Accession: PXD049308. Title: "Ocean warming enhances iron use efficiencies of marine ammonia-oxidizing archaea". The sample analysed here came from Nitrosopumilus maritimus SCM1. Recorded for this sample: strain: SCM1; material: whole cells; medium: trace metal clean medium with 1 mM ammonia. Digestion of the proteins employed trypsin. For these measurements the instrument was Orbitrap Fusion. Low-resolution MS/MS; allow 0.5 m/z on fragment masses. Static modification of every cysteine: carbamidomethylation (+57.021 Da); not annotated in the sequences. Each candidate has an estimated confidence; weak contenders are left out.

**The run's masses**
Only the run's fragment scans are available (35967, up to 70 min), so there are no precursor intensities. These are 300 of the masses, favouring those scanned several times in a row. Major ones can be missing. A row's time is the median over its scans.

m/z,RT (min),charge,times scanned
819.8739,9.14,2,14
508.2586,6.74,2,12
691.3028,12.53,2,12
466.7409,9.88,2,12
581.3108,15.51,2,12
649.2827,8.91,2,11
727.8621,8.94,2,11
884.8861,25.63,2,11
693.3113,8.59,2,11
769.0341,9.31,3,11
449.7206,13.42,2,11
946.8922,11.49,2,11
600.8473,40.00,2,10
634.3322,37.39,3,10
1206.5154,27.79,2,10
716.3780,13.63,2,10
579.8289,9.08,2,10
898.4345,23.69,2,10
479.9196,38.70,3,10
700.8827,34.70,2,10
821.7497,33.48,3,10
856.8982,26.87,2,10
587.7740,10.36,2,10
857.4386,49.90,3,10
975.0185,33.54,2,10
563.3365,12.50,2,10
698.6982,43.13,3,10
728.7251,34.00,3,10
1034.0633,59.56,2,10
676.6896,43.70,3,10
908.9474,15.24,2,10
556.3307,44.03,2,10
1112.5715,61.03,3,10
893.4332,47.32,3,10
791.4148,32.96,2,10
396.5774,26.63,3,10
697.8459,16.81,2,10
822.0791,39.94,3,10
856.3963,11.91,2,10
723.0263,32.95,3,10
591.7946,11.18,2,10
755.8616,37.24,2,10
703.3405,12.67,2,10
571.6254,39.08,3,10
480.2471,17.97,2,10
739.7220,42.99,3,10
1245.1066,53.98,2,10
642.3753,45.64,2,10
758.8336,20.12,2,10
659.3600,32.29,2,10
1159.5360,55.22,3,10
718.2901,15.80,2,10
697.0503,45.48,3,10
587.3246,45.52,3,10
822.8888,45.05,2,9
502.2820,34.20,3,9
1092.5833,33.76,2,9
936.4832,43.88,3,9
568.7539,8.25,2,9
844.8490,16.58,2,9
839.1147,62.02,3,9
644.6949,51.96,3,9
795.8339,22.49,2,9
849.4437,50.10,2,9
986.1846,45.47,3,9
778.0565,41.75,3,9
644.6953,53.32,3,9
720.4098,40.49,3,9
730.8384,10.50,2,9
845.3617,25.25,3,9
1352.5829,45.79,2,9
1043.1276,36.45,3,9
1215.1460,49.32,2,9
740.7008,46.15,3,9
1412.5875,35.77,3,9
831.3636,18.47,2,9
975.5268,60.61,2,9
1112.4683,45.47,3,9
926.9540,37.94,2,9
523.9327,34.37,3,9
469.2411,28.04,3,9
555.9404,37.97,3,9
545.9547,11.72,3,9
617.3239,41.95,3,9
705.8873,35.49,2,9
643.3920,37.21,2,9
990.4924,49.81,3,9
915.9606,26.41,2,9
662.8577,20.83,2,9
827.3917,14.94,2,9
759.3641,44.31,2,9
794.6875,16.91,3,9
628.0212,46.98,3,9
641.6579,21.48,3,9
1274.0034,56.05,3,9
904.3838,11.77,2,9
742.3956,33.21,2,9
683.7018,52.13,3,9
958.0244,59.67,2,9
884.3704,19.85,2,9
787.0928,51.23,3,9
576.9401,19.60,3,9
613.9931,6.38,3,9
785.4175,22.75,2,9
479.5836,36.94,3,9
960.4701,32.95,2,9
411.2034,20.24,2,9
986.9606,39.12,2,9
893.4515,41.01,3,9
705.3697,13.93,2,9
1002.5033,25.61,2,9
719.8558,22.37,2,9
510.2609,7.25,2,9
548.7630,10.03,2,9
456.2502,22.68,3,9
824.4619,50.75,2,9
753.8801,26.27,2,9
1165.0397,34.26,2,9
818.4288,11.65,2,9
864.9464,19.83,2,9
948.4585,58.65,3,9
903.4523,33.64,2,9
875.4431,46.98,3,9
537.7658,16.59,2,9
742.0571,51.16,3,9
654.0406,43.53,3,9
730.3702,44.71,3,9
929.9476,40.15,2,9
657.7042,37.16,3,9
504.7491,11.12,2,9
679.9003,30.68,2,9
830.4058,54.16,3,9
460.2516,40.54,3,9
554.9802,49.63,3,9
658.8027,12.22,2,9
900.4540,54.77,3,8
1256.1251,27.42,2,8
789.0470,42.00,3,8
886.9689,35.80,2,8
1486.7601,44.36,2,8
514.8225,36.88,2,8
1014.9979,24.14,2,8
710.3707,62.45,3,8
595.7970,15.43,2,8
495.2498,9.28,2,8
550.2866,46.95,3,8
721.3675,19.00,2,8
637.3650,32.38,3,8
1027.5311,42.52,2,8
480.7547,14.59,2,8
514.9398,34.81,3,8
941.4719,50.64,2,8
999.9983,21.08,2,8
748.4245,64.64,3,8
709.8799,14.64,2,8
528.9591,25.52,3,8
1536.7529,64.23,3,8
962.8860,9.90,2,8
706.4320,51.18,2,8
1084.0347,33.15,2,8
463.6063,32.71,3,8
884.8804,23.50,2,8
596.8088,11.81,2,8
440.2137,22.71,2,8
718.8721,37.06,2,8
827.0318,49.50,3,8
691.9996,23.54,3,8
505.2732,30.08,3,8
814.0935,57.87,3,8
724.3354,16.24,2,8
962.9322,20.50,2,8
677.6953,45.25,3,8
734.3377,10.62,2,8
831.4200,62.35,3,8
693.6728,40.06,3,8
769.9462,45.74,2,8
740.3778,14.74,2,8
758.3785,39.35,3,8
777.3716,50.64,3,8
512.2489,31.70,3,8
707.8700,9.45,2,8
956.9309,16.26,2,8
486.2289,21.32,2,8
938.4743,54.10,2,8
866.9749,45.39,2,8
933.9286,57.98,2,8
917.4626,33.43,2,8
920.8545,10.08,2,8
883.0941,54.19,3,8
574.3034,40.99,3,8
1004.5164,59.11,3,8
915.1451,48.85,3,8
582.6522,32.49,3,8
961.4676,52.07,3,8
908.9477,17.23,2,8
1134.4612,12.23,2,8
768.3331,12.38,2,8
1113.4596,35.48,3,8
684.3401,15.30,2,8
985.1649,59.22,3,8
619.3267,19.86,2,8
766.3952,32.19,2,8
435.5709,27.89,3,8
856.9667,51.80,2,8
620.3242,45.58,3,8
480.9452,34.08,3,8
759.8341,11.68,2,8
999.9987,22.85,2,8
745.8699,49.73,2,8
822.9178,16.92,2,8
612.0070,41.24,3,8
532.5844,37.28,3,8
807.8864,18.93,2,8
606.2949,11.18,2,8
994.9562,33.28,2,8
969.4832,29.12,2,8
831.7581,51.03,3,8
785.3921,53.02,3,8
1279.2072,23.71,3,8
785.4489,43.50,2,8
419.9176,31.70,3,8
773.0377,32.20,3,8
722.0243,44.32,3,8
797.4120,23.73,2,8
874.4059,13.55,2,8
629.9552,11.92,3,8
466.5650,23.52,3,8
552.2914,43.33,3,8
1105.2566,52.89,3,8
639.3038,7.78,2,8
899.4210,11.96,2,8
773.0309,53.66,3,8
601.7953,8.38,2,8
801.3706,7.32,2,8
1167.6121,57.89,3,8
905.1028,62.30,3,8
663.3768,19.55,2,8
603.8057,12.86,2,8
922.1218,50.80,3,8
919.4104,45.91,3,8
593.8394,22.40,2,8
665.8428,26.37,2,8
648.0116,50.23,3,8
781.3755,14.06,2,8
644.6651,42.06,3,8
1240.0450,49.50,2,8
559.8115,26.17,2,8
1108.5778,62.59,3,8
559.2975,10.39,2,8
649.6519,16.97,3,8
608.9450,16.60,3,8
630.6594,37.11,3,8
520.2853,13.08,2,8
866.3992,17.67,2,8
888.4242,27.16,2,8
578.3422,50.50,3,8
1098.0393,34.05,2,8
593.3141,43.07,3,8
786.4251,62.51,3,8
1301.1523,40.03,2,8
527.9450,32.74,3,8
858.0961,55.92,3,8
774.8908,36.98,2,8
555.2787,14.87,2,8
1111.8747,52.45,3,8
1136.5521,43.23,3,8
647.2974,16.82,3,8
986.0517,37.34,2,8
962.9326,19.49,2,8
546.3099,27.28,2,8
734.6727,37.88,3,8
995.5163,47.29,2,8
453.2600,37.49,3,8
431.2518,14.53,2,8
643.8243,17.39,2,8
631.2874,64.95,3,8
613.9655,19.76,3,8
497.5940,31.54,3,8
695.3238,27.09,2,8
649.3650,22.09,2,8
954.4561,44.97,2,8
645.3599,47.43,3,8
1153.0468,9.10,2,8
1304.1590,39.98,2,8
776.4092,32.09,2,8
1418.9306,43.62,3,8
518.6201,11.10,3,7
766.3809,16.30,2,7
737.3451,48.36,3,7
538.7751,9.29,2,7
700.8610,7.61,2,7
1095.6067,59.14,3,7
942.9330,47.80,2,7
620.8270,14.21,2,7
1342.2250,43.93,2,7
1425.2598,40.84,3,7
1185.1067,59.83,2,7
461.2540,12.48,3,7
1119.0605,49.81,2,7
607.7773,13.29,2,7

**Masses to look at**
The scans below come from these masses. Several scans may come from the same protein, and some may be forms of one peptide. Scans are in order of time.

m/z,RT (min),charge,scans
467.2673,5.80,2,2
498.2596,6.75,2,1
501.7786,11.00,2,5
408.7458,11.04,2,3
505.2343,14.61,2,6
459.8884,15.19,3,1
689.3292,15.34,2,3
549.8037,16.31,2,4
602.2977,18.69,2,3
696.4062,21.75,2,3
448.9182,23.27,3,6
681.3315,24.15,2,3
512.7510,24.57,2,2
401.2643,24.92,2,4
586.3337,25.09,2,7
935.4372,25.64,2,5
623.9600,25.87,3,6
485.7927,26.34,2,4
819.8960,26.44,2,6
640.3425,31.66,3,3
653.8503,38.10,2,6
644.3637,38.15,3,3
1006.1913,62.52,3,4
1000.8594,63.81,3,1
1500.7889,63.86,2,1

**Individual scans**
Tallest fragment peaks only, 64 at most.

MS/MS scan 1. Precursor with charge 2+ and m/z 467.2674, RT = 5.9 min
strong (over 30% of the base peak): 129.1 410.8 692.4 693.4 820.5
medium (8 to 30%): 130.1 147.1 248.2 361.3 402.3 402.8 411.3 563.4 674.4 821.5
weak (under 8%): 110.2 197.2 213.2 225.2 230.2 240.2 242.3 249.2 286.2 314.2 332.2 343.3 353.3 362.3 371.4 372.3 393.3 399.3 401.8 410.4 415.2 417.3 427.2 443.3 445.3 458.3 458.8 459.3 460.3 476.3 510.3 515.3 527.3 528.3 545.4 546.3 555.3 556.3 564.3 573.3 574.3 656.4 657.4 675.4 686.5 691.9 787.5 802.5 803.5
Identified fragments: 147.1 [y1 +K]; 248.2 [y2 +T]; 361.3 [y3 +L]; 476.3 [y4 +D]; 563.4 [y5 +S]; 692.4 [y6 +E]; 820.5 [y7 +K]; 410.8 [y7++]; 242.3 [b2 +IK]; 371.4 [b3 +E]; 573.3 [b5 +SD]; 129.1 [y1-H2O]; 546.3 [y5-NH3]; 674.4 [y6-H2O]; 802.5 [y7-H2O]; 225.2 [b2-NH3]; 362.3 [y3 isotope]; 372.3 [b3 isotope]; 564.3 [y5 isotope]; 574.3 [b5 isotope]; 693.4 [y6 isotope]; 821.5 [y7 isotope]
Best match: IKESDLTK, 99%
Protein: Thermosome (Nmar_1792, A9A3Y8)

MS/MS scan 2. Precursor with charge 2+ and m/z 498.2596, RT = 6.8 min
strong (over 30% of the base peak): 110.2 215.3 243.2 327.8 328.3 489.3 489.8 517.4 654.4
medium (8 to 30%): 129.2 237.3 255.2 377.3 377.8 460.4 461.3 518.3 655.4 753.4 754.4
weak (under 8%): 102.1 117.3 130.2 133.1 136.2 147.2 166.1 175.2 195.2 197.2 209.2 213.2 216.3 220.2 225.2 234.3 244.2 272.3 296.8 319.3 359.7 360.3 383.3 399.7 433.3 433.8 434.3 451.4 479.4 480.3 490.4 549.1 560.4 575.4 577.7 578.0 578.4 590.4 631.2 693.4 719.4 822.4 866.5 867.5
Identified fragments: 175.2 [y1 +R]; 272.3 [y2 +P]; 460.4 [y4 +GM]; 517.4 [y5 +G]; 654.4 [y6 +H]; 327.8 [y6++]; 753.4 [y7 +V]; 377.3 [y7++]; 866.5 [y8 +I]; 433.8 [y8++]; 243.2 [b2 +EI]; 479.4 [b4 +VH]; 255.2 [y2-NH3]; 225.2 [b2-H2O]; 575.4 [b6-H2O]; 102.1 [a1]; 215.3 [a2]; 451.4 [a4]; 489.3 [prec-H2O++]; 110.2 [imm(H)]; 655.4 [y6 isotope]; 754.4 [y7 isotope]; 867.5 [y8 isotope]
Best match: EIVHGGMPR, 99%
Protein: Thermosome (Nmar_1792, A9A3Y8)

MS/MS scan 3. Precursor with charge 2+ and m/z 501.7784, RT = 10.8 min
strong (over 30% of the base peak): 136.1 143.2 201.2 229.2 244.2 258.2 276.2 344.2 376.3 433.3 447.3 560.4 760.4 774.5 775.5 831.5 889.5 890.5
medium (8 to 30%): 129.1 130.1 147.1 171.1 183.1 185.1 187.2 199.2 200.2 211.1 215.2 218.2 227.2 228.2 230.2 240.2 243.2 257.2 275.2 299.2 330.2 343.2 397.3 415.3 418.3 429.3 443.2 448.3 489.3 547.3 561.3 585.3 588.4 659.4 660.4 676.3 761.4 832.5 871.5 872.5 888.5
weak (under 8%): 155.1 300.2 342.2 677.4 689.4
Identified fragments: 147.1 [y1 +K]; 275.2 [y2 +Q]; 376.3 [y3 +T]; 447.3 [y4 +A]; 560.4 [y5 +I]; 659.4 [y6 +V]; 330.2 [y6++]; 774.5 [y7 +D]; 889.5 [y8 +D]; 229.2 [b2 +ID]; 344.2 [b3 +D]; 443.2 [b4 +V]; 129.1 [y1-H2O]; 257.2 [y2-H2O]; 258.2 [y2-NH3]; 429.3 [y4-H2O]; 871.5 [y8-H2O]; 211.1 [b2-H2O]; 201.2 [a2]; 415.3 [a4]; 448.3 [y4 isotope]; 561.3 [y5 isotope]; 775.5 [y7 isotope]; 890.5 [y8 isotope]
Best match: IDDVIATQK, 99%
Protein: Thermosome (Nmar_1792, A9A3Y8)

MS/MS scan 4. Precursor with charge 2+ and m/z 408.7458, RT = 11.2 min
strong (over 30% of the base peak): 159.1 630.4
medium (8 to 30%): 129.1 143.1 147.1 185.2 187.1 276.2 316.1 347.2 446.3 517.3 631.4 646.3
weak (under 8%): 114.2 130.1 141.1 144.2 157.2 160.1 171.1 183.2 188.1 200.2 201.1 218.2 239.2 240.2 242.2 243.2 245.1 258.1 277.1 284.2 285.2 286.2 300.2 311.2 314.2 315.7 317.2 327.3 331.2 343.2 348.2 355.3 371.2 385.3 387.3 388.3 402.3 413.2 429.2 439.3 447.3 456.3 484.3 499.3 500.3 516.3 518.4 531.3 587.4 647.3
Identified fragments: 147.1 [y1 +K]; 276.2 [y2 +E]; 347.2 [y3 +A]; 446.3 [y4 +V]; 517.3 [y5 +A]; 630.4 [y6 +L]; 187.1 [b2 +SV]; 300.2 [b3 +L]; 371.2 [b4 +A]; 129.1 [y1-H2O]; 258.1 [y2-H2O]; 429.2 [y4-NH3]; 159.1 [a2]; 447.3 [y4 isotope]; 518.4 [y5 isotope]; 631.4 [y6 isotope]
Best match: SVLAVAEK, 99%
Protein: Thermosome (Nmar_1792, A9A3Y8)

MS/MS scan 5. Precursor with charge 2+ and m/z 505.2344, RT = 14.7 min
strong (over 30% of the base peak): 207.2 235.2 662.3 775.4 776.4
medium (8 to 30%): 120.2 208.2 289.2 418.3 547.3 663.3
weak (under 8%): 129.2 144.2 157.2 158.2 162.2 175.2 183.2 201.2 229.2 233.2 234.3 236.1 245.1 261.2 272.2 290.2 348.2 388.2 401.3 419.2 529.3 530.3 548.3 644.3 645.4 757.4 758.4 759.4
Identified fragments: 175.2 [y1 +R]; 289.2 [y2 +N]; 418.3 [y3 +E]; 547.3 [y4 +E]; 662.3 [y5 +D]; 775.4 [y6 +L]; 235.2 [b2 +SF]; 272.2 [y2-NH3]; 529.3 [y4-H2O]; 645.4 [y5-NH3]; 758.4 [y6-NH3]; 207.2 [a2]; 120.2 [imm(F)]; 419.2 [y3 isotope]; 548.3 [y4 isotope]; 663.3 [y5 isotope]; 759.4 [y6-NH3 isotope]; 776.4 [y6 isotope]
Best match: SFLDEENR, 99%
Protein: Thermosome (Nmar_1792, A9A3Y8)

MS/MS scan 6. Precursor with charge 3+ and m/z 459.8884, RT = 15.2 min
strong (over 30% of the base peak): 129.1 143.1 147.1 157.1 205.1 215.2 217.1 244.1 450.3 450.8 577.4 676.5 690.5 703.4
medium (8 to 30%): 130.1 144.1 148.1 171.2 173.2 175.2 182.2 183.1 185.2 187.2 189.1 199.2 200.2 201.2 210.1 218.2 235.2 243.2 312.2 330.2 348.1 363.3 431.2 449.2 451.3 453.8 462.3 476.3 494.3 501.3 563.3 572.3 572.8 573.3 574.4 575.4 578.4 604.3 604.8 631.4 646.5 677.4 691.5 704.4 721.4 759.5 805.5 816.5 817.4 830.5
Identified fragments: 147.1 [y1 +K]; 494.3 [y4 +YLA]; 631.4 [y5 +H]; 759.5 [y6 +Q]; 830.5 [y7 +A]; 604.3 [y10++ +DDM[+15.9949]]; 171.2 [b2 +GI]; 129.1 [y1-H2O]; 200.2 [y2-H2O]; 143.1 [a2]
Best match: GIDDM[+15.9949]AQHYLAK, 99%
Protein: Thermosome (Nmar_1792, A9A3Y8)

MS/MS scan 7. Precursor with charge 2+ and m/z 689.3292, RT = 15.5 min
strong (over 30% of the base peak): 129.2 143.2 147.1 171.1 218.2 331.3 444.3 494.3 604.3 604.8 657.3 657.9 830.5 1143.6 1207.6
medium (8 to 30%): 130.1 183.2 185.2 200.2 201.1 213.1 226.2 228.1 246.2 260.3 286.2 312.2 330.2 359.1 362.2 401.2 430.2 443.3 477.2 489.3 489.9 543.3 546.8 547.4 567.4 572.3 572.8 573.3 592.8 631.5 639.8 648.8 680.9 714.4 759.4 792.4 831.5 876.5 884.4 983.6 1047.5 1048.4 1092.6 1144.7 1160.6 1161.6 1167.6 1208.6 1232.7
Same neutral mass as scan 6, at another charge and at about the same time. Recurring here: that scan's b2, y1, y4, y5, y6, y7 and y10++.
Identified fragments: 147.1 [y1 +K]; 218.2 [y2 +A]; 331.3 [y3 +L]; 494.3 [y4 +Y]; 631.5 [y5 +H]; 759.4 [y6 +Q]; 830.5 [y7 +A]; 489.3 [y8++ +M[+15.9949]]; 1092.6 [y9 +D]; 546.8 [y9++]; 1207.6 [y10 +D]; 604.3 [y10++]; 171.1 [b2 +GI]; 286.2 [b3 +D]; 401.2 [b4 +D]; 884.4 [b8]; 1047.5 [b9 +Y]; 1160.6 [b10 +L]; 129.2 [y1-H2O]; 200.2 [y2-H2O]; 143.2 [a2]; 831.5 [y7 isotope]; 1048.4 [b9 isotope]; 1208.6 [y10 isotope]
Best match: GIDDM[+15.9949]AQHYLAK, 99%
Protein: Thermosome (Nmar_1792, A9A3Y8)

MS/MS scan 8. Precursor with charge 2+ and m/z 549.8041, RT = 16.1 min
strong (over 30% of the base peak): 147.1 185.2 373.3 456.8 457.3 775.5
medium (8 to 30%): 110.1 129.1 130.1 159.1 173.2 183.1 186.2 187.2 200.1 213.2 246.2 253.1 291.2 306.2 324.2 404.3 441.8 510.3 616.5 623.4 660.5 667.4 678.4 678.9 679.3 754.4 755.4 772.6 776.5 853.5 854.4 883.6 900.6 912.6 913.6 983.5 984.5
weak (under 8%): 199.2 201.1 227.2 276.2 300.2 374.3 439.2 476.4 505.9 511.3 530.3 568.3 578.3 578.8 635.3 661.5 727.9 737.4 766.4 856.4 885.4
Identified fragments: 147.1 [y1 +K]; 246.2 [y2 +V]; 476.4 [y4 +MV]; 660.5 [y6 +AL]; 775.5 [y7 +D]; 912.6 [y8 +H]; 456.8 [y8++]; 187.2 [b2 +SV]; 324.2 [b3 +H]; 439.2 [b4 +D]; 510.3 [b5 +A]; 623.4 [b6 +L]; 754.4 [b7 +M]; 853.5 [b8 +V]; 129.1 [y1-H2O]; 306.2 [b3-H2O]; 737.4 [b7-NH3]; 159.1 [a2]; 110.1 [imm(H)]; 661.5 [y6 isotope]; 755.4 [b7 isotope]; 776.5 [y7 isotope]; 854.4 [b8 isotope]; 913.6 [y8 isotope]
Best match: SVHDALMVVK, 99%
Protein: Thermosome (Nmar_1792, A9A3Y8)

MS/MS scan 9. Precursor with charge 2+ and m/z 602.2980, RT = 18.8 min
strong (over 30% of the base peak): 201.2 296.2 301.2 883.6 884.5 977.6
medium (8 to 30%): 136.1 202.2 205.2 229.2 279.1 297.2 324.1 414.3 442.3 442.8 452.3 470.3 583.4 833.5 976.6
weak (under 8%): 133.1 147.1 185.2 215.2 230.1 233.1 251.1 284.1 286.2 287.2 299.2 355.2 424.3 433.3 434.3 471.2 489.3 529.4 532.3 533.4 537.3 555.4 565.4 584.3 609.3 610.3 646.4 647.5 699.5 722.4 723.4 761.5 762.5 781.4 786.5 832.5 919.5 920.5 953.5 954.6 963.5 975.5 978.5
Identified fragments: 433.3 [y3 +EER]; 532.3 [y4 +V]; 975.5 [y9]; 229.2 [b2 +DL]; 355.2 [b4-H2O]; 201.2 [a2]
Best match: DLGSADLVEER, 90%
Protein: Thermosome (Nmar_1792, A9A3Y8)

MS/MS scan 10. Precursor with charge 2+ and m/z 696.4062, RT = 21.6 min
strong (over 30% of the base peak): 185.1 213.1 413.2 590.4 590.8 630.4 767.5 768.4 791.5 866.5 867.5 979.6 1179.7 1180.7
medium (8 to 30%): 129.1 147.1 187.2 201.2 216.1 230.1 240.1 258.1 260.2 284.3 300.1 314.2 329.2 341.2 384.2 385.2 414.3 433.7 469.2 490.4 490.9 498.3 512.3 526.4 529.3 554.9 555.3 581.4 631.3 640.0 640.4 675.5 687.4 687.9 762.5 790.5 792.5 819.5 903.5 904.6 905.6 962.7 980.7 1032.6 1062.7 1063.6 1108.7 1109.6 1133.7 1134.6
Identified fragments: 329.2 [y3 +GPR]; 529.3 [y5 +SL]; 630.4 [y6 +T]; 767.5 [y7 +H]; 384.2 [y7++]; 866.5 [y8 +V]; 979.6 [y9 +I]; 490.4 [y9++]; 1108.7 [y10 +E]; 554.9 [y10++]; 1179.7 [y11 +A]; 590.4 [y11++]; 640.0 [y12++ +V]; 213.1 [b2 +IV]; 284.3 [b3 +A]; 413.2 [b4 +E]; 526.4 [b5 +I]; 762.5 [b7 +VH]; 1063.6 [b10 +TSL]; 512.3 [y5-NH3]; 185.1 [a2]; 385.2 [a4]; 498.3 [a5]; 687.4 [prec-H2O++]; 414.3 [b4 isotope]; 631.3 [y6 isotope]; 768.4 [y7 isotope]; 867.5 [y8 isotope]; 980.7 [y9 isotope]; 1109.6 [y10 isotope]; 1180.7 [y11 isotope]
Best match: IVAEIVHTSLGPR, 99%
Protein: Thermosome (Nmar_1792, A9A3Y8)

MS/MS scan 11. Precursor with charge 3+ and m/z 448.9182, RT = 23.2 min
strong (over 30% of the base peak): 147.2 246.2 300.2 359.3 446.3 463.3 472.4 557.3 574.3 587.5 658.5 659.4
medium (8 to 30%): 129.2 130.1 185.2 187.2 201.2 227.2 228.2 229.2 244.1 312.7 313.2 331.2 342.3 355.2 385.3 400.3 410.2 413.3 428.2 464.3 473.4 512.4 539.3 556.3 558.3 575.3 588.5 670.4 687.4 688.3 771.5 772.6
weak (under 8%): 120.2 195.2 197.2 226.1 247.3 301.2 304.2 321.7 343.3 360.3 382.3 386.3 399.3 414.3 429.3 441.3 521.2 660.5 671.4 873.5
Identified fragments: 147.2 [y1 +K]; 246.2 [y2 +V]; 359.3 [y3 +I]; 472.4 [y4 +I]; 587.5 [y5 +D]; 658.5 [y6 +A]; 771.5 [y7 +L]; 244.1 [b2 +KD]; 331.2 [b3 +S]; 446.3 [b4 +D]; 574.3 [b5 +Q]; 687.4 [b6 +L]; 873.5 [b8 +AD]; 129.2 [y1-H2O]; 229.2 [y2-NH3]; 342.3 [y3-NH3]; 441.3 [y8-H2O++]; 226.1 [b2-H2O]; 227.2 [b2-NH3]; 313.2 [b3-H2O]; 556.3 [b5-H2O]; 557.3 [b5-NH3]; 428.2 [b4-H2O or b8-H2O++]; 360.3 [y3 isotope]; 473.4 [y4 isotope]; 558.3 [b5-NH3 isotope]; 575.3 [b5 isotope]; 588.5 [y5 isotope]; 659.4 [y6 isotope]; 688.3 [b6 isotope]; 772.6 [y7 isotope]
Best match: KDSDQLADIIVK, 99%
Protein: Thermosome (Nmar_1792, A9A3Y8)

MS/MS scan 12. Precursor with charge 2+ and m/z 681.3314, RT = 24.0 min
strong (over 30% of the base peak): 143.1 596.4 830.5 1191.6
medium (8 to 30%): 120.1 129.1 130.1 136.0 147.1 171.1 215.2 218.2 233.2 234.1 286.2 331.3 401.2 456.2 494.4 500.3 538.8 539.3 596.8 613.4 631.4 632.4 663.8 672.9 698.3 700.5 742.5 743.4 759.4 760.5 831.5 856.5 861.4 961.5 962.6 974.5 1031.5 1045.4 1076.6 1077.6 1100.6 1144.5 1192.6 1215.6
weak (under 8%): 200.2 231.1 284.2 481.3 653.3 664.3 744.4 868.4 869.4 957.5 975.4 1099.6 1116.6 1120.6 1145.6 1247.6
Against scan 6, this peptide measures about 16.00 Da lighter. The peaks in common include scan 6's b2, y1, y4, y5, y6 and y7. Shifted by that mass, divided by the ion's charge: scan 6's y10++ to 596.4.
Identified fragments: 147.1 [y1 +K]; 218.2 [y2 +A]; 331.3 [y3 +L]; 494.4 [y4 +Y]; 631.4 [y5 +H]; 759.4 [y6 +Q]; 830.5 [y7 +A]; 961.5 [y8 +M]; 481.3 [y8++]; 1076.6 [y9 +D]; 538.8 [y9++]; 1191.6 [y10 +D]; 596.4 [y10++]; 171.1 [b2 +GI]; 286.2 [b3 +D]; 401.2 [b4 +D]; 868.4 [b8]; 1031.5 [b9 +Y]; 1144.5 [b10 +L]; 1215.6 [b11 +A]; 129.1 [y1-H2O]; 200.2 [y2-H2O]; 613.4 [y5-H2O]; 143.1 [a2]; 1116.6 [a10]; 136.0 [imm(Y)]; 632.4 [y5 isotope]; 760.5 [y6 isotope]; 831.5 [y7 isotope]; 962.6 [y8 isotope]; 1077.6 [y9 isotope]; 1145.6 [b10 isotope]; 1192.6 [y10 isotope]
Best match: GIDDMAQHYLAK, 99%
Protein: Thermosome (Nmar_1792, A9A3Y8)

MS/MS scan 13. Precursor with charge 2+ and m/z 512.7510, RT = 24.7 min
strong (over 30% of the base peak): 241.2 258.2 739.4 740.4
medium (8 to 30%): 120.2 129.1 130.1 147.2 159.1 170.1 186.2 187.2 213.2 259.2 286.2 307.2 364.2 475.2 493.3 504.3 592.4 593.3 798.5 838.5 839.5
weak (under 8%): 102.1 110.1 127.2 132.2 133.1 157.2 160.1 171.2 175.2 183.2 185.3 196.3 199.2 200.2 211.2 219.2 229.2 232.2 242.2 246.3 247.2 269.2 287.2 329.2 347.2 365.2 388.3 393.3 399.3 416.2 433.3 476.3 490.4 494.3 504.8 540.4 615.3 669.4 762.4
Identified fragments: 147.2 [y1 +K]; 307.2 [y2 +C]; 364.2 [y3 +G]; 493.3 [y4 +E]; 247.2 [y4++]; 592.4 [y5 +V]; 739.4 [y6 +F]; 838.5 [y7 +V]; 286.2 [b2 +WV]; 433.3 [b3 +F]; 129.1 [y1-H2O]; 130.1 [y1-NH3]; 347.2 [y3-NH3]; 475.2 [y4-H2O]; 258.2 [a2]; 120.2 [imm(F)]; 365.2 [y3 isotope]; 494.3 [y4 isotope]; 593.3 [y5 isotope]; 740.4 [y6 isotope]; 839.5 [y7 isotope]
Best match: WVFVEGCK, 99%
Protein: Thermosome (Nmar_1792, A9A3Y8)

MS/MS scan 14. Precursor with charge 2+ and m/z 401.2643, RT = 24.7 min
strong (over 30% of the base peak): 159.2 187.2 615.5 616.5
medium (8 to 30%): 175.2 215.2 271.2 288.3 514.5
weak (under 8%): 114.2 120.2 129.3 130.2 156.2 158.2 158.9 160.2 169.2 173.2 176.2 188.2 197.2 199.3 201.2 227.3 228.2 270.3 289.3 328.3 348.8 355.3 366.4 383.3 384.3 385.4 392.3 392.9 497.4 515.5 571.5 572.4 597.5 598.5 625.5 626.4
Identified fragments: 175.2 [y1 +R]; 514.5 [y4 +LLL]; 615.5 [y5 +T]; 187.2 [b2 +SV]; 158.2 [y1-NH3]; 597.5 [y5-H2O]; 598.5 [y5-NH3]; 159.2 [a2]; 271.2 [y2-NH3 or b3-NH3]; 288.3 [b3 or y2]; 515.5 [y4 isotope]; 616.5 [y5 isotope]
Best match: SVTLLLR, 98%
Protein: Thermosome (Nmar_1792, A9A3Y8)

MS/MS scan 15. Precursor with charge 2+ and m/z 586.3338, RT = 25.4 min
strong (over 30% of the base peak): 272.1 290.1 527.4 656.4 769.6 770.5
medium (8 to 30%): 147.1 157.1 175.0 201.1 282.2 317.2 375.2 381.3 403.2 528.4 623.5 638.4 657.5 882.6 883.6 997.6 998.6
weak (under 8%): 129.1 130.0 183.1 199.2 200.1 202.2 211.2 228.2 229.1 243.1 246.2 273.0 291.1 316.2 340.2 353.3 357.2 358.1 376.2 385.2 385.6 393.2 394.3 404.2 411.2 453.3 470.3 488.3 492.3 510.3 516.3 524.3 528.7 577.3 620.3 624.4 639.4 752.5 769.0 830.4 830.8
Identified fragments: 246.2 [y2 +VK]; 317.2 [y3 +A]; 527.4 [y5 +PL]; 656.4 [y6 +E]; 769.6 [y7 +I]; 882.6 [y8 +I]; 997.6 [y9 +D]; 175.0 [b2 +SS]; 290.1 [b3 +D]; 403.2 [b4 +I]; 516.3 [b5 +I]; 129.1 [y1-H2O]; 228.2 [y2-H2O]; 229.1 [y2-NH3]; 510.3 [y5-NH3]; 638.4 [y6-H2O]; 752.5 [y7-NH3]; 157.1 [b2-H2O]; 272.1 [b3-H2O]; 385.2 [b4-H2O]; 375.2 [a4]; 488.3 [a5]; 147.1 [y1 or a2]; 577.3 [prec-H2O++]; 404.2 [b4 isotope]; 528.4 [y5 isotope]; 657.5 [y6 isotope]; 770.5 [y7 isotope]; 883.6 [y8 isotope]; 998.6 [y9 isotope]
Best match: SSDIIEPLAVK, 99%
Protein: Thermosome (Nmar_1792, A9A3Y8)

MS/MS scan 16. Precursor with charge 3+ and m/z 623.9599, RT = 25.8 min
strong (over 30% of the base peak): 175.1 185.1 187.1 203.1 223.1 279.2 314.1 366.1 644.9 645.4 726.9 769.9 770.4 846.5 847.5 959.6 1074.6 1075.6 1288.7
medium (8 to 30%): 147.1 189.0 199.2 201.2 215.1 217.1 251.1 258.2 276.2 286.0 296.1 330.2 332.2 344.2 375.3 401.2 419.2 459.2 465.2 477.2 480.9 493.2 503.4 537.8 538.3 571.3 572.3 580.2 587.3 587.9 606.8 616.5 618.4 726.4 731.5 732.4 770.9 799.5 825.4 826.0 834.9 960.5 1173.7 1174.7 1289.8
Identified fragments: 147.1 [y1 +K]; 276.2 [y2 +E]; 375.3 [y3 +V]; 503.4 [y4 +K]; 616.5 [y5 +I]; 731.5 [y6 +D]; 846.5 [y7 +D]; 959.6 [y8 +I]; 1074.6 [y9 +D]; 537.8 [y9++]; 1173.7 [y10 +V]; 587.3 [y10++]; 1288.7 [y11 +D]; 644.9 [y11++]; 726.4 [y12++ +Y]; 769.9 [y13++ +S]; 834.9 [y14++ +E]; 203.1 [b2 +DS]; 332.2 [b3 +E]; 419.2 [b4 +S]; 258.2 [y2-H2O]; 825.4 [y14-H2O++]; 185.1 [b2-H2O]; 314.1 [b3-H2O]; 401.2 [b4-H2O]; 175.1 [a2]; 847.5 [y7 isotope]; 960.5 [y8 isotope]; 1075.6 [y9 isotope]; 1289.8 [y11 isotope]
Best match: DSESYDVDIDDIKVEK, 99%
Protein: Thermosome (Nmar_1792, A9A3Y8)

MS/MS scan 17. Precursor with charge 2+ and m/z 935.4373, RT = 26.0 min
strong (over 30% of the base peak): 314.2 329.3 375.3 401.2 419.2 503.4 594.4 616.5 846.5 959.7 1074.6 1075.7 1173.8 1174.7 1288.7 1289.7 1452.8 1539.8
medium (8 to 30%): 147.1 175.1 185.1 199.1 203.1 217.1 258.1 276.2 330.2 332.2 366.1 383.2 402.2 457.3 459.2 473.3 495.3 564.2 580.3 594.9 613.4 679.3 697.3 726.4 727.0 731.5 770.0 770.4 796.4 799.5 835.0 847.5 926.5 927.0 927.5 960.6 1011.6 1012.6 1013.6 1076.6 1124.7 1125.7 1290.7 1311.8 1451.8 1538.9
Same neutral mass as scan 16, at another charge and at about the same time. Shared peaks include scan 16's y6, y7, y8, y9, y10, y11, y12++ and y13++.
Identified fragments: 147.1 [y1 +K]; 276.2 [y2 +E]; 375.3 [y3 +V]; 503.4 [y4 +K]; 616.5 [y5 +I]; 731.5 [y6 +D]; 846.5 [y7 +D]; 959.7 [y8 +I]; 1074.6 [y9 +D]; 1173.8 [y10 +V]; 1288.7 [y11 +D]; 1451.8 [y12 +Y]; 726.4 [y12++]; 1538.9 [y13 +S]; 770.0 [y13++]; 203.1 [b2 +DS]; 332.2 [b3 +E]; 419.2 [b4 +S]; 697.3 [b6 +YD]; 796.4 [b7 +V]; 258.1 [y2-H2O]; 185.1 [b2-H2O]; 314.2 [b3-H2O]; 401.2 [b4-H2O]; 564.2 [b5-H2O]; 679.3 [b6-H2O]; 175.1 [a2]; 926.5 [prec-H2O++]; 402.2 [b4-H2O isotope]; 847.5 [y7 isotope]; 960.6 [y8 isotope]; 1075.7 [y9 isotope]; 1289.7 [y11 isotope]
Best match: DSESYDVDIDDIKVEK, 99%
Protein: Thermosome (Nmar_1792, A9A3Y8)

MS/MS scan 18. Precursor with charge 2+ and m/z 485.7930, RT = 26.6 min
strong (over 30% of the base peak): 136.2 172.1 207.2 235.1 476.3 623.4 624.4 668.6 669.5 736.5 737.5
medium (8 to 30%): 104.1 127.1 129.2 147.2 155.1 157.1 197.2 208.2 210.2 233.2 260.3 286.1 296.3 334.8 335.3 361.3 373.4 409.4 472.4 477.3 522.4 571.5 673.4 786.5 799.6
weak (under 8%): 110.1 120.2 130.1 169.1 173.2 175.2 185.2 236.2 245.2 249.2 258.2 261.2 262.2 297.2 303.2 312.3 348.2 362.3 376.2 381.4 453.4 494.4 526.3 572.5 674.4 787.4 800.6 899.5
Identified fragments: 147.2 [y1 +K]; 260.3 [y2 +L]; 373.4 [y3 +L]; 472.4 [y4 +V]; 571.5 [y5 +V]; 668.6 [y6 +P]; 334.8 [y6++]; 799.6 [y7 +M]; 172.1 [b2 +GN]; 303.2 [b3 +M]; 129.2 [y1-H2O]; 155.1 [b2-NH3]; 286.1 [b3-NH3]; 476.3 [prec-H2O++]; 104.1 [imm(M)]; 572.5 [y5 isotope]; 669.5 [y6 isotope]; 800.6 [y7 isotope]
Best match: GNMPVVLLK, 99%
Protein: Thermosome (Nmar_1792, A9A3Y8)

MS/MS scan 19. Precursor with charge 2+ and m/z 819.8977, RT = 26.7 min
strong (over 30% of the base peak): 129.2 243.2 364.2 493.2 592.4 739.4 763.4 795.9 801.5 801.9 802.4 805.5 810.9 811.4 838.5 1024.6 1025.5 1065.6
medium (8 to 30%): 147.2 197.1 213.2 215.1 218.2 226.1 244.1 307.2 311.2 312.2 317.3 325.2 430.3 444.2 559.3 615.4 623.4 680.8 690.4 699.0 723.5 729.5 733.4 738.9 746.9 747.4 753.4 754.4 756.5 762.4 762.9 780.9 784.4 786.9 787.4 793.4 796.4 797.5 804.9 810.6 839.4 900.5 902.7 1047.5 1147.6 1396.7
Compared with scan 13, this peptide measures about 614.29 Da heavier. The peaks in common include scan 13's y1, y2, y3, y4, y5, y6 and y7. Moved by the same mass: scan 13's b2 to 900.5 (b7 here), b3 to 1047.5 (b8 here).
Identified fragments: 147.2 [y1 +K]; 307.2 [y2 +C]; 364.2 [y3 +G]; 493.2 [y4 +E]; 592.4 [y5 +V]; 739.4 [y6 +F]; 838.5 [y7 +V]; 1024.6 [y8 +W]; 1396.7 [y11 +EDK]; 699.0 [y11++]; 763.4 [y12++ +E]; 243.2 [b2 +IE]; 615.4 [b5 +EDK]; 801.5 [b6 +W]; 900.5 [b7 +V]; 1047.5 [b8 +F]; 746.9 [b12++]; 129.2 [y1-H2O]; 784.4 [b6-NH3]; 215.1 [a2]; 810.9 [prec-H2O++]; 839.4 [y7 isotope]; 1025.5 [y8 isotope]
Best match: IEEDKWVFVEGCK, 99%
Protein: Thermosome (Nmar_1792, A9A3Y8)

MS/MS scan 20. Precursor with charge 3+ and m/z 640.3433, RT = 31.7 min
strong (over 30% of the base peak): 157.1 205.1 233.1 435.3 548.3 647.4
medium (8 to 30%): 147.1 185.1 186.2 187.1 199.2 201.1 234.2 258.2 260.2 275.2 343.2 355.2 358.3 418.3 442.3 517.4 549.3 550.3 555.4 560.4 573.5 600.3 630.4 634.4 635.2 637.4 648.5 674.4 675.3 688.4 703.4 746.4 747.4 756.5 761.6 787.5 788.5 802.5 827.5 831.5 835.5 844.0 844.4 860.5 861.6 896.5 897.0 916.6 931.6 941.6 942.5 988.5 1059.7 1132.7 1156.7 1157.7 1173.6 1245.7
Identified fragments: 147.1 [y1 +K]; 275.2 [y2 +Q]; 435.3 [y3 +C]; 548.3 [y4 +L]; 647.4 [y5 +V]; 746.4 [y6 +V]; 860.5 [y7 +N]; 931.6 [y8 +A]; 1132.7 [y11 +GSG]; 1245.7 [y12 +I]; 844.0 [y16++]; 233.1 [b2 +TM]; 674.4 [b6]; 787.5 [b7 +I]; 1059.7 [b11]; 1173.6 [b12 +N]; 258.2 [y2-NH3]; 827.5 [b8-NH3]; 205.1 [a2]; 988.5 [y9 or b10]; 634.4 [prec-H2O+++]; 549.3 [y4 isotope]; 648.5 [y5 isotope]; 747.4 [y6 isotope]; 788.5 [b7 isotope]; 861.6 [y7 isotope]
Best match: TMVDKVIGSGANVVLCQK, 99%
Protein: Thermosome (Nmar_1792, A9A3Y8)

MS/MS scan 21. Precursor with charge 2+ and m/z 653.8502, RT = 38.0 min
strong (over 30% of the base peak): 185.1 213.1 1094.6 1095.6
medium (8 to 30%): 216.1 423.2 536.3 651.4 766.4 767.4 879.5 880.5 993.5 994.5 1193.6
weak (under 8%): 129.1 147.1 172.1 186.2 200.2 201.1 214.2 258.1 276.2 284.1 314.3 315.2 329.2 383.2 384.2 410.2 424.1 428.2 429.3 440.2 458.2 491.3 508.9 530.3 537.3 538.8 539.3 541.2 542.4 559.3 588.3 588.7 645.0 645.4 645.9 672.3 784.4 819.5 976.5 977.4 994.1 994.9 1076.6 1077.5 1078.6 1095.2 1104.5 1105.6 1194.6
Identified fragments: 147.1 [y1 +K]; 276.2 [y2 +E]; 423.2 [y3 +F]; 536.3 [y4 +L]; 651.4 [y5 +D]; 766.4 [y6 +D]; 879.5 [y7 +L]; 993.5 [y8 +N]; 1094.6 [y9 +T]; 1193.6 [y10 +V]; 213.1 [b2 +IV]; 314.3 [b3 +T]; 428.2 [b4 +N]; 541.2 [b5 +L]; 129.1 [y1-H2O]; 258.1 [y2-H2O]; 976.5 [y8-NH3]; 1076.6 [y9-H2O]; 1077.5 [y9-NH3]; 410.2 [b4-H2O]; 185.1 [a2]; 645.0 [prec-H2O++]; 424.1 [y3 isotope]; 537.3 [y4 isotope]; 767.4 [y6 isotope]; 880.5 [y7 isotope]; 977.4 [y8-NH3 isotope]; 1078.6 [y9-NH3 isotope]; 1194.6 [y10 isotope]
Best match: IVTNLDDLFEK, 99%
Protein: Thermosome (Nmar_1792, A9A3Y8)

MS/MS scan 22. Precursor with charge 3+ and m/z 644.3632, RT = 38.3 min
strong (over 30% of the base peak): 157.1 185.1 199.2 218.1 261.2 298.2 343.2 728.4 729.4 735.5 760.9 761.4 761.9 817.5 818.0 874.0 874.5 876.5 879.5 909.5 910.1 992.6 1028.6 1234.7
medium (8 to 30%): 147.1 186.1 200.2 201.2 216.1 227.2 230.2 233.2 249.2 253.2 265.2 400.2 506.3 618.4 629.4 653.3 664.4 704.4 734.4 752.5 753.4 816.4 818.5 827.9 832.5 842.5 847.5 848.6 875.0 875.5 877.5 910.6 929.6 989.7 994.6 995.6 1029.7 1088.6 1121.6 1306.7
Identified fragments: 147.1 [y1 +K]; 218.1 [y2 +A]; 664.4 [y6]; 879.5 [y8 +SK]; 992.6 [y9 +I]; 1121.6 [y10 +E]; 1234.7 [y11 +L]; 653.3 [y12++ +A]; 760.9 [y14++ +NT]; 817.5 [y15++ +I]; 874.0 [y16++ +L]; 909.5 [y17++ +A]; 185.1 [b2 +IA]; 298.2 [b3 +L]; 157.1 [a2]
Best match: IALINTALEISKTETDAK, 99%
Protein: Thermosome (Nmar_1792, A9A3Y8)

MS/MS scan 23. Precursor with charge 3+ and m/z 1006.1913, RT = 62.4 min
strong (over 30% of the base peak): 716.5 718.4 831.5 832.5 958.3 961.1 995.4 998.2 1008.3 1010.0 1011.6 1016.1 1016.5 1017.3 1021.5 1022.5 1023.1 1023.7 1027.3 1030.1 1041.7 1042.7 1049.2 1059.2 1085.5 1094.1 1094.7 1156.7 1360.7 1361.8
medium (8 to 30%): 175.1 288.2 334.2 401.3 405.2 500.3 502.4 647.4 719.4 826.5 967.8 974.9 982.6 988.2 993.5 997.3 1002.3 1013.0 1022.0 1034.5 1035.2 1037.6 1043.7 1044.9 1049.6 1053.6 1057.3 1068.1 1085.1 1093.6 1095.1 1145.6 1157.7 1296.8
Identified fragments: 175.1 [y1 +R]; 288.2 [y2 +L]; 401.3 [y3 +L]; 502.4 [y4 +T]; 716.5 [y6 +TL]; 1041.7 [y9 +PID]; 1156.7 [y10 +D]; 1360.7 [y12 +GM[+15.9949]]; 1044.9 [y19++]; 334.2 [b3 +FAD]; 405.2 [b4 +A]; 647.4 [b6 +LE]; 718.4 [b7 +A]; 500.3 [b5-H2O]; 831.5 [y7 or b8]; 1093.6 [y20++ or b21++]; 719.4 [b7 isotope]; 1157.7 [y10 isotope]; 1361.8 [y12 isotope]
Best match: FADALEAIPLTLSENAGM[+15.9949]DPIDTLTLLR, 99%
Protein: Thermosome (Nmar_1792, A9A3Y8)

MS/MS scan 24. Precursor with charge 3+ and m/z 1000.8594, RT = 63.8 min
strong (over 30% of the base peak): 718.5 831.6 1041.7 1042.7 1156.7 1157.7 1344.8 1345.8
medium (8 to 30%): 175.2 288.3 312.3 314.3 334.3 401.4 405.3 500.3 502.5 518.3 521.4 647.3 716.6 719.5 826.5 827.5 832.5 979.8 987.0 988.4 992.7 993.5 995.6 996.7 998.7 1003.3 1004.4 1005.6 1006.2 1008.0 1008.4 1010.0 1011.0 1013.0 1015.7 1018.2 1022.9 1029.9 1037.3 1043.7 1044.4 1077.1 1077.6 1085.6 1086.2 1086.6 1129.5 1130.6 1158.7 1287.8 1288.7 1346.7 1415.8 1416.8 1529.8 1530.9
Relative to scan 23, this peptide measures about 16.00 Da lighter. Recurring here: scan 23's b7, y1, y2, y3, y4, y6, y9 and y10. Shifted by that mass, divided by the ion's charge: scan 23's y12 to 1344.8, y19++ to 1037.3.
Identified fragments: 175.2 [y1 +R]; 288.3 [y2 +L]; 401.4 [y3 +L]; 502.5 [y4 +T]; 716.6 [y6 +TL]; 1041.7 [y9 +PID]; 1156.7 [y10 +D]; 1287.8 [y11 +M]; 1344.8 [y12 +G]; 1415.8 [y13 +A]; 1529.8 [y14 +N]; 1037.3 [y19++]; 334.3 [b3 +FAD]; 405.3 [b4 +A]; 518.3 [b5 +L]; 647.3 [b6 +E]; 718.5 [b7 +A]; 500.3 [b5-H2O]; 521.4 [y9++ or b10++]; 831.6 [y7 or b8]; 1085.6 [b21++ or y20++]; 719.5 [b7 isotope]; 1042.7 [y9 isotope]; 1157.7 [y10 isotope]; 1288.7 [y11 isotope]; 1345.8 [y12 isotope]; 1416.8 [y13 isotope]; 1530.9 [y14 isotope]
Best match: FADALEAIPLTLSENAGMDPIDTLTLLR, 99%
Protein: Thermosome (Nmar_1792, A9A3Y8)

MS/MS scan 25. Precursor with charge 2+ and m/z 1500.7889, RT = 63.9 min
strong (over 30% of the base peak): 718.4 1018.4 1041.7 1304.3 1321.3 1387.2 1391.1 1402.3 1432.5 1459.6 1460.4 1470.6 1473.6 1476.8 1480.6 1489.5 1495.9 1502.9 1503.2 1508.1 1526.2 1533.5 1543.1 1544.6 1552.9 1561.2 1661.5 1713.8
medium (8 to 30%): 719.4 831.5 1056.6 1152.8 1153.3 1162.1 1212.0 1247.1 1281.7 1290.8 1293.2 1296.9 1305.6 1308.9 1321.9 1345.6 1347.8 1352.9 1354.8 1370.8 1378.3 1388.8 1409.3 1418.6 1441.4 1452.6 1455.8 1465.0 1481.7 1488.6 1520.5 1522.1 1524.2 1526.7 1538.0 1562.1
Identified fragments: 718.4 [b7]; 1713.8 [b17]; 831.5 [y7 or b8]; 1041.7 [y9 or b10]; 719.4 [b7 isotope]
Best match: FADALEAIPLTLSENAGMDPIDTLTLLR, 60%
Protein: Thermosome (Nmar_1792, A9A3Y8), if the peptide is right

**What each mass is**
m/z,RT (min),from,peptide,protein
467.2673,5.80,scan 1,IKESDLTK,Thermosome (A9A3Y8)
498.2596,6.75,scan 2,EIVHGGMPR,Thermosome (A9A3Y8)
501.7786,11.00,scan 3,IDDVIATQK,Thermosome (A9A3Y8)
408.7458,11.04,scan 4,SVLAVAEK,Thermosome (A9A3Y8)
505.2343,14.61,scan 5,SFLDEENR,Thermosome (A9A3Y8)
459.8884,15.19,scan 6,GIDDM[+15.9949]AQHYLAK,Thermosome (A9A3Y8)
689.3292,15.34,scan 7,GIDDM[+15.9949]AQHYLAK,Thermosome (A9A3Y8)
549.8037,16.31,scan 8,SVHDALMVVK,Thermosome (A9A3Y8)
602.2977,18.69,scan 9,DLGSADLVEER,Thermosome (A9A3Y8)
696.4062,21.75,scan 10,IVAEIVHTSLGPR,Thermosome (A9A3Y8)
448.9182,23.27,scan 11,KDSDQLADIIVK,Thermosome (A9A3Y8)
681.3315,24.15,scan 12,GIDDMAQHYLAK,Thermosome (A9A3Y8)
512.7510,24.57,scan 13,WVFVEGCK,Thermosome (A9A3Y8)
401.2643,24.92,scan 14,SVTLLLR,Thermosome (A9A3Y8)
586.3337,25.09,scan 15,SSDIIEPLAVK,Thermosome (A9A3Y8)
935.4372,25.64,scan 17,DSESYDVDIDDIKVEK,Thermosome (A9A3Y8)
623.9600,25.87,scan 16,DSESYDVDIDDIKVEK,Thermosome (A9A3Y8)
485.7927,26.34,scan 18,GNMPVVLLK,Thermosome (A9A3Y8)
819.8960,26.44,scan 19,IEEDKWVFVEGCK,Thermosome (A9A3Y8)
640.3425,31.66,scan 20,TMVDKVIGSGANVVLCQK,Thermosome (A9A3Y8)
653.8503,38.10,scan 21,IVTNLDDLFEK,Thermosome (A9A3Y8)
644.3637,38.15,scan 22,IALINTALEISKTETDAK,Thermosome (A9A3Y8)
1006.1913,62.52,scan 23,FADALEAIPLTLSENAGM[+15.9949]DPIDTLTLLR,Thermosome (A9A3Y8)
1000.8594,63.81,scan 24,FADALEAIPLTLSENAGMDPIDTLTLLR,Thermosome (A9A3Y8)
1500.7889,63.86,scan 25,FADALEAIPLTLSENAGMDPIDTLTLLR (uncertain),"Thermosome (A9A3Y8), if the peptide is right"

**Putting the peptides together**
- Scans 1, 2, 3, 4, 5, 6, 7, 8, 9, 10, 11, 12, 13, 14, 15, 16, 17, 18, 19, 20, 21, 22, 23 and 24: 20 peptides of Thermosome (Nmar_1792, A9A3Y8). These scans cover residues 9-17, 38-50, 173-208, 228-236, 243-260, 271-278, 282-311, 320-327, 336-357, 359-371, 375-381, 394-403, 444-471, 495-505 and 522-530 of its 570 residues. Scan 25 may belong here too.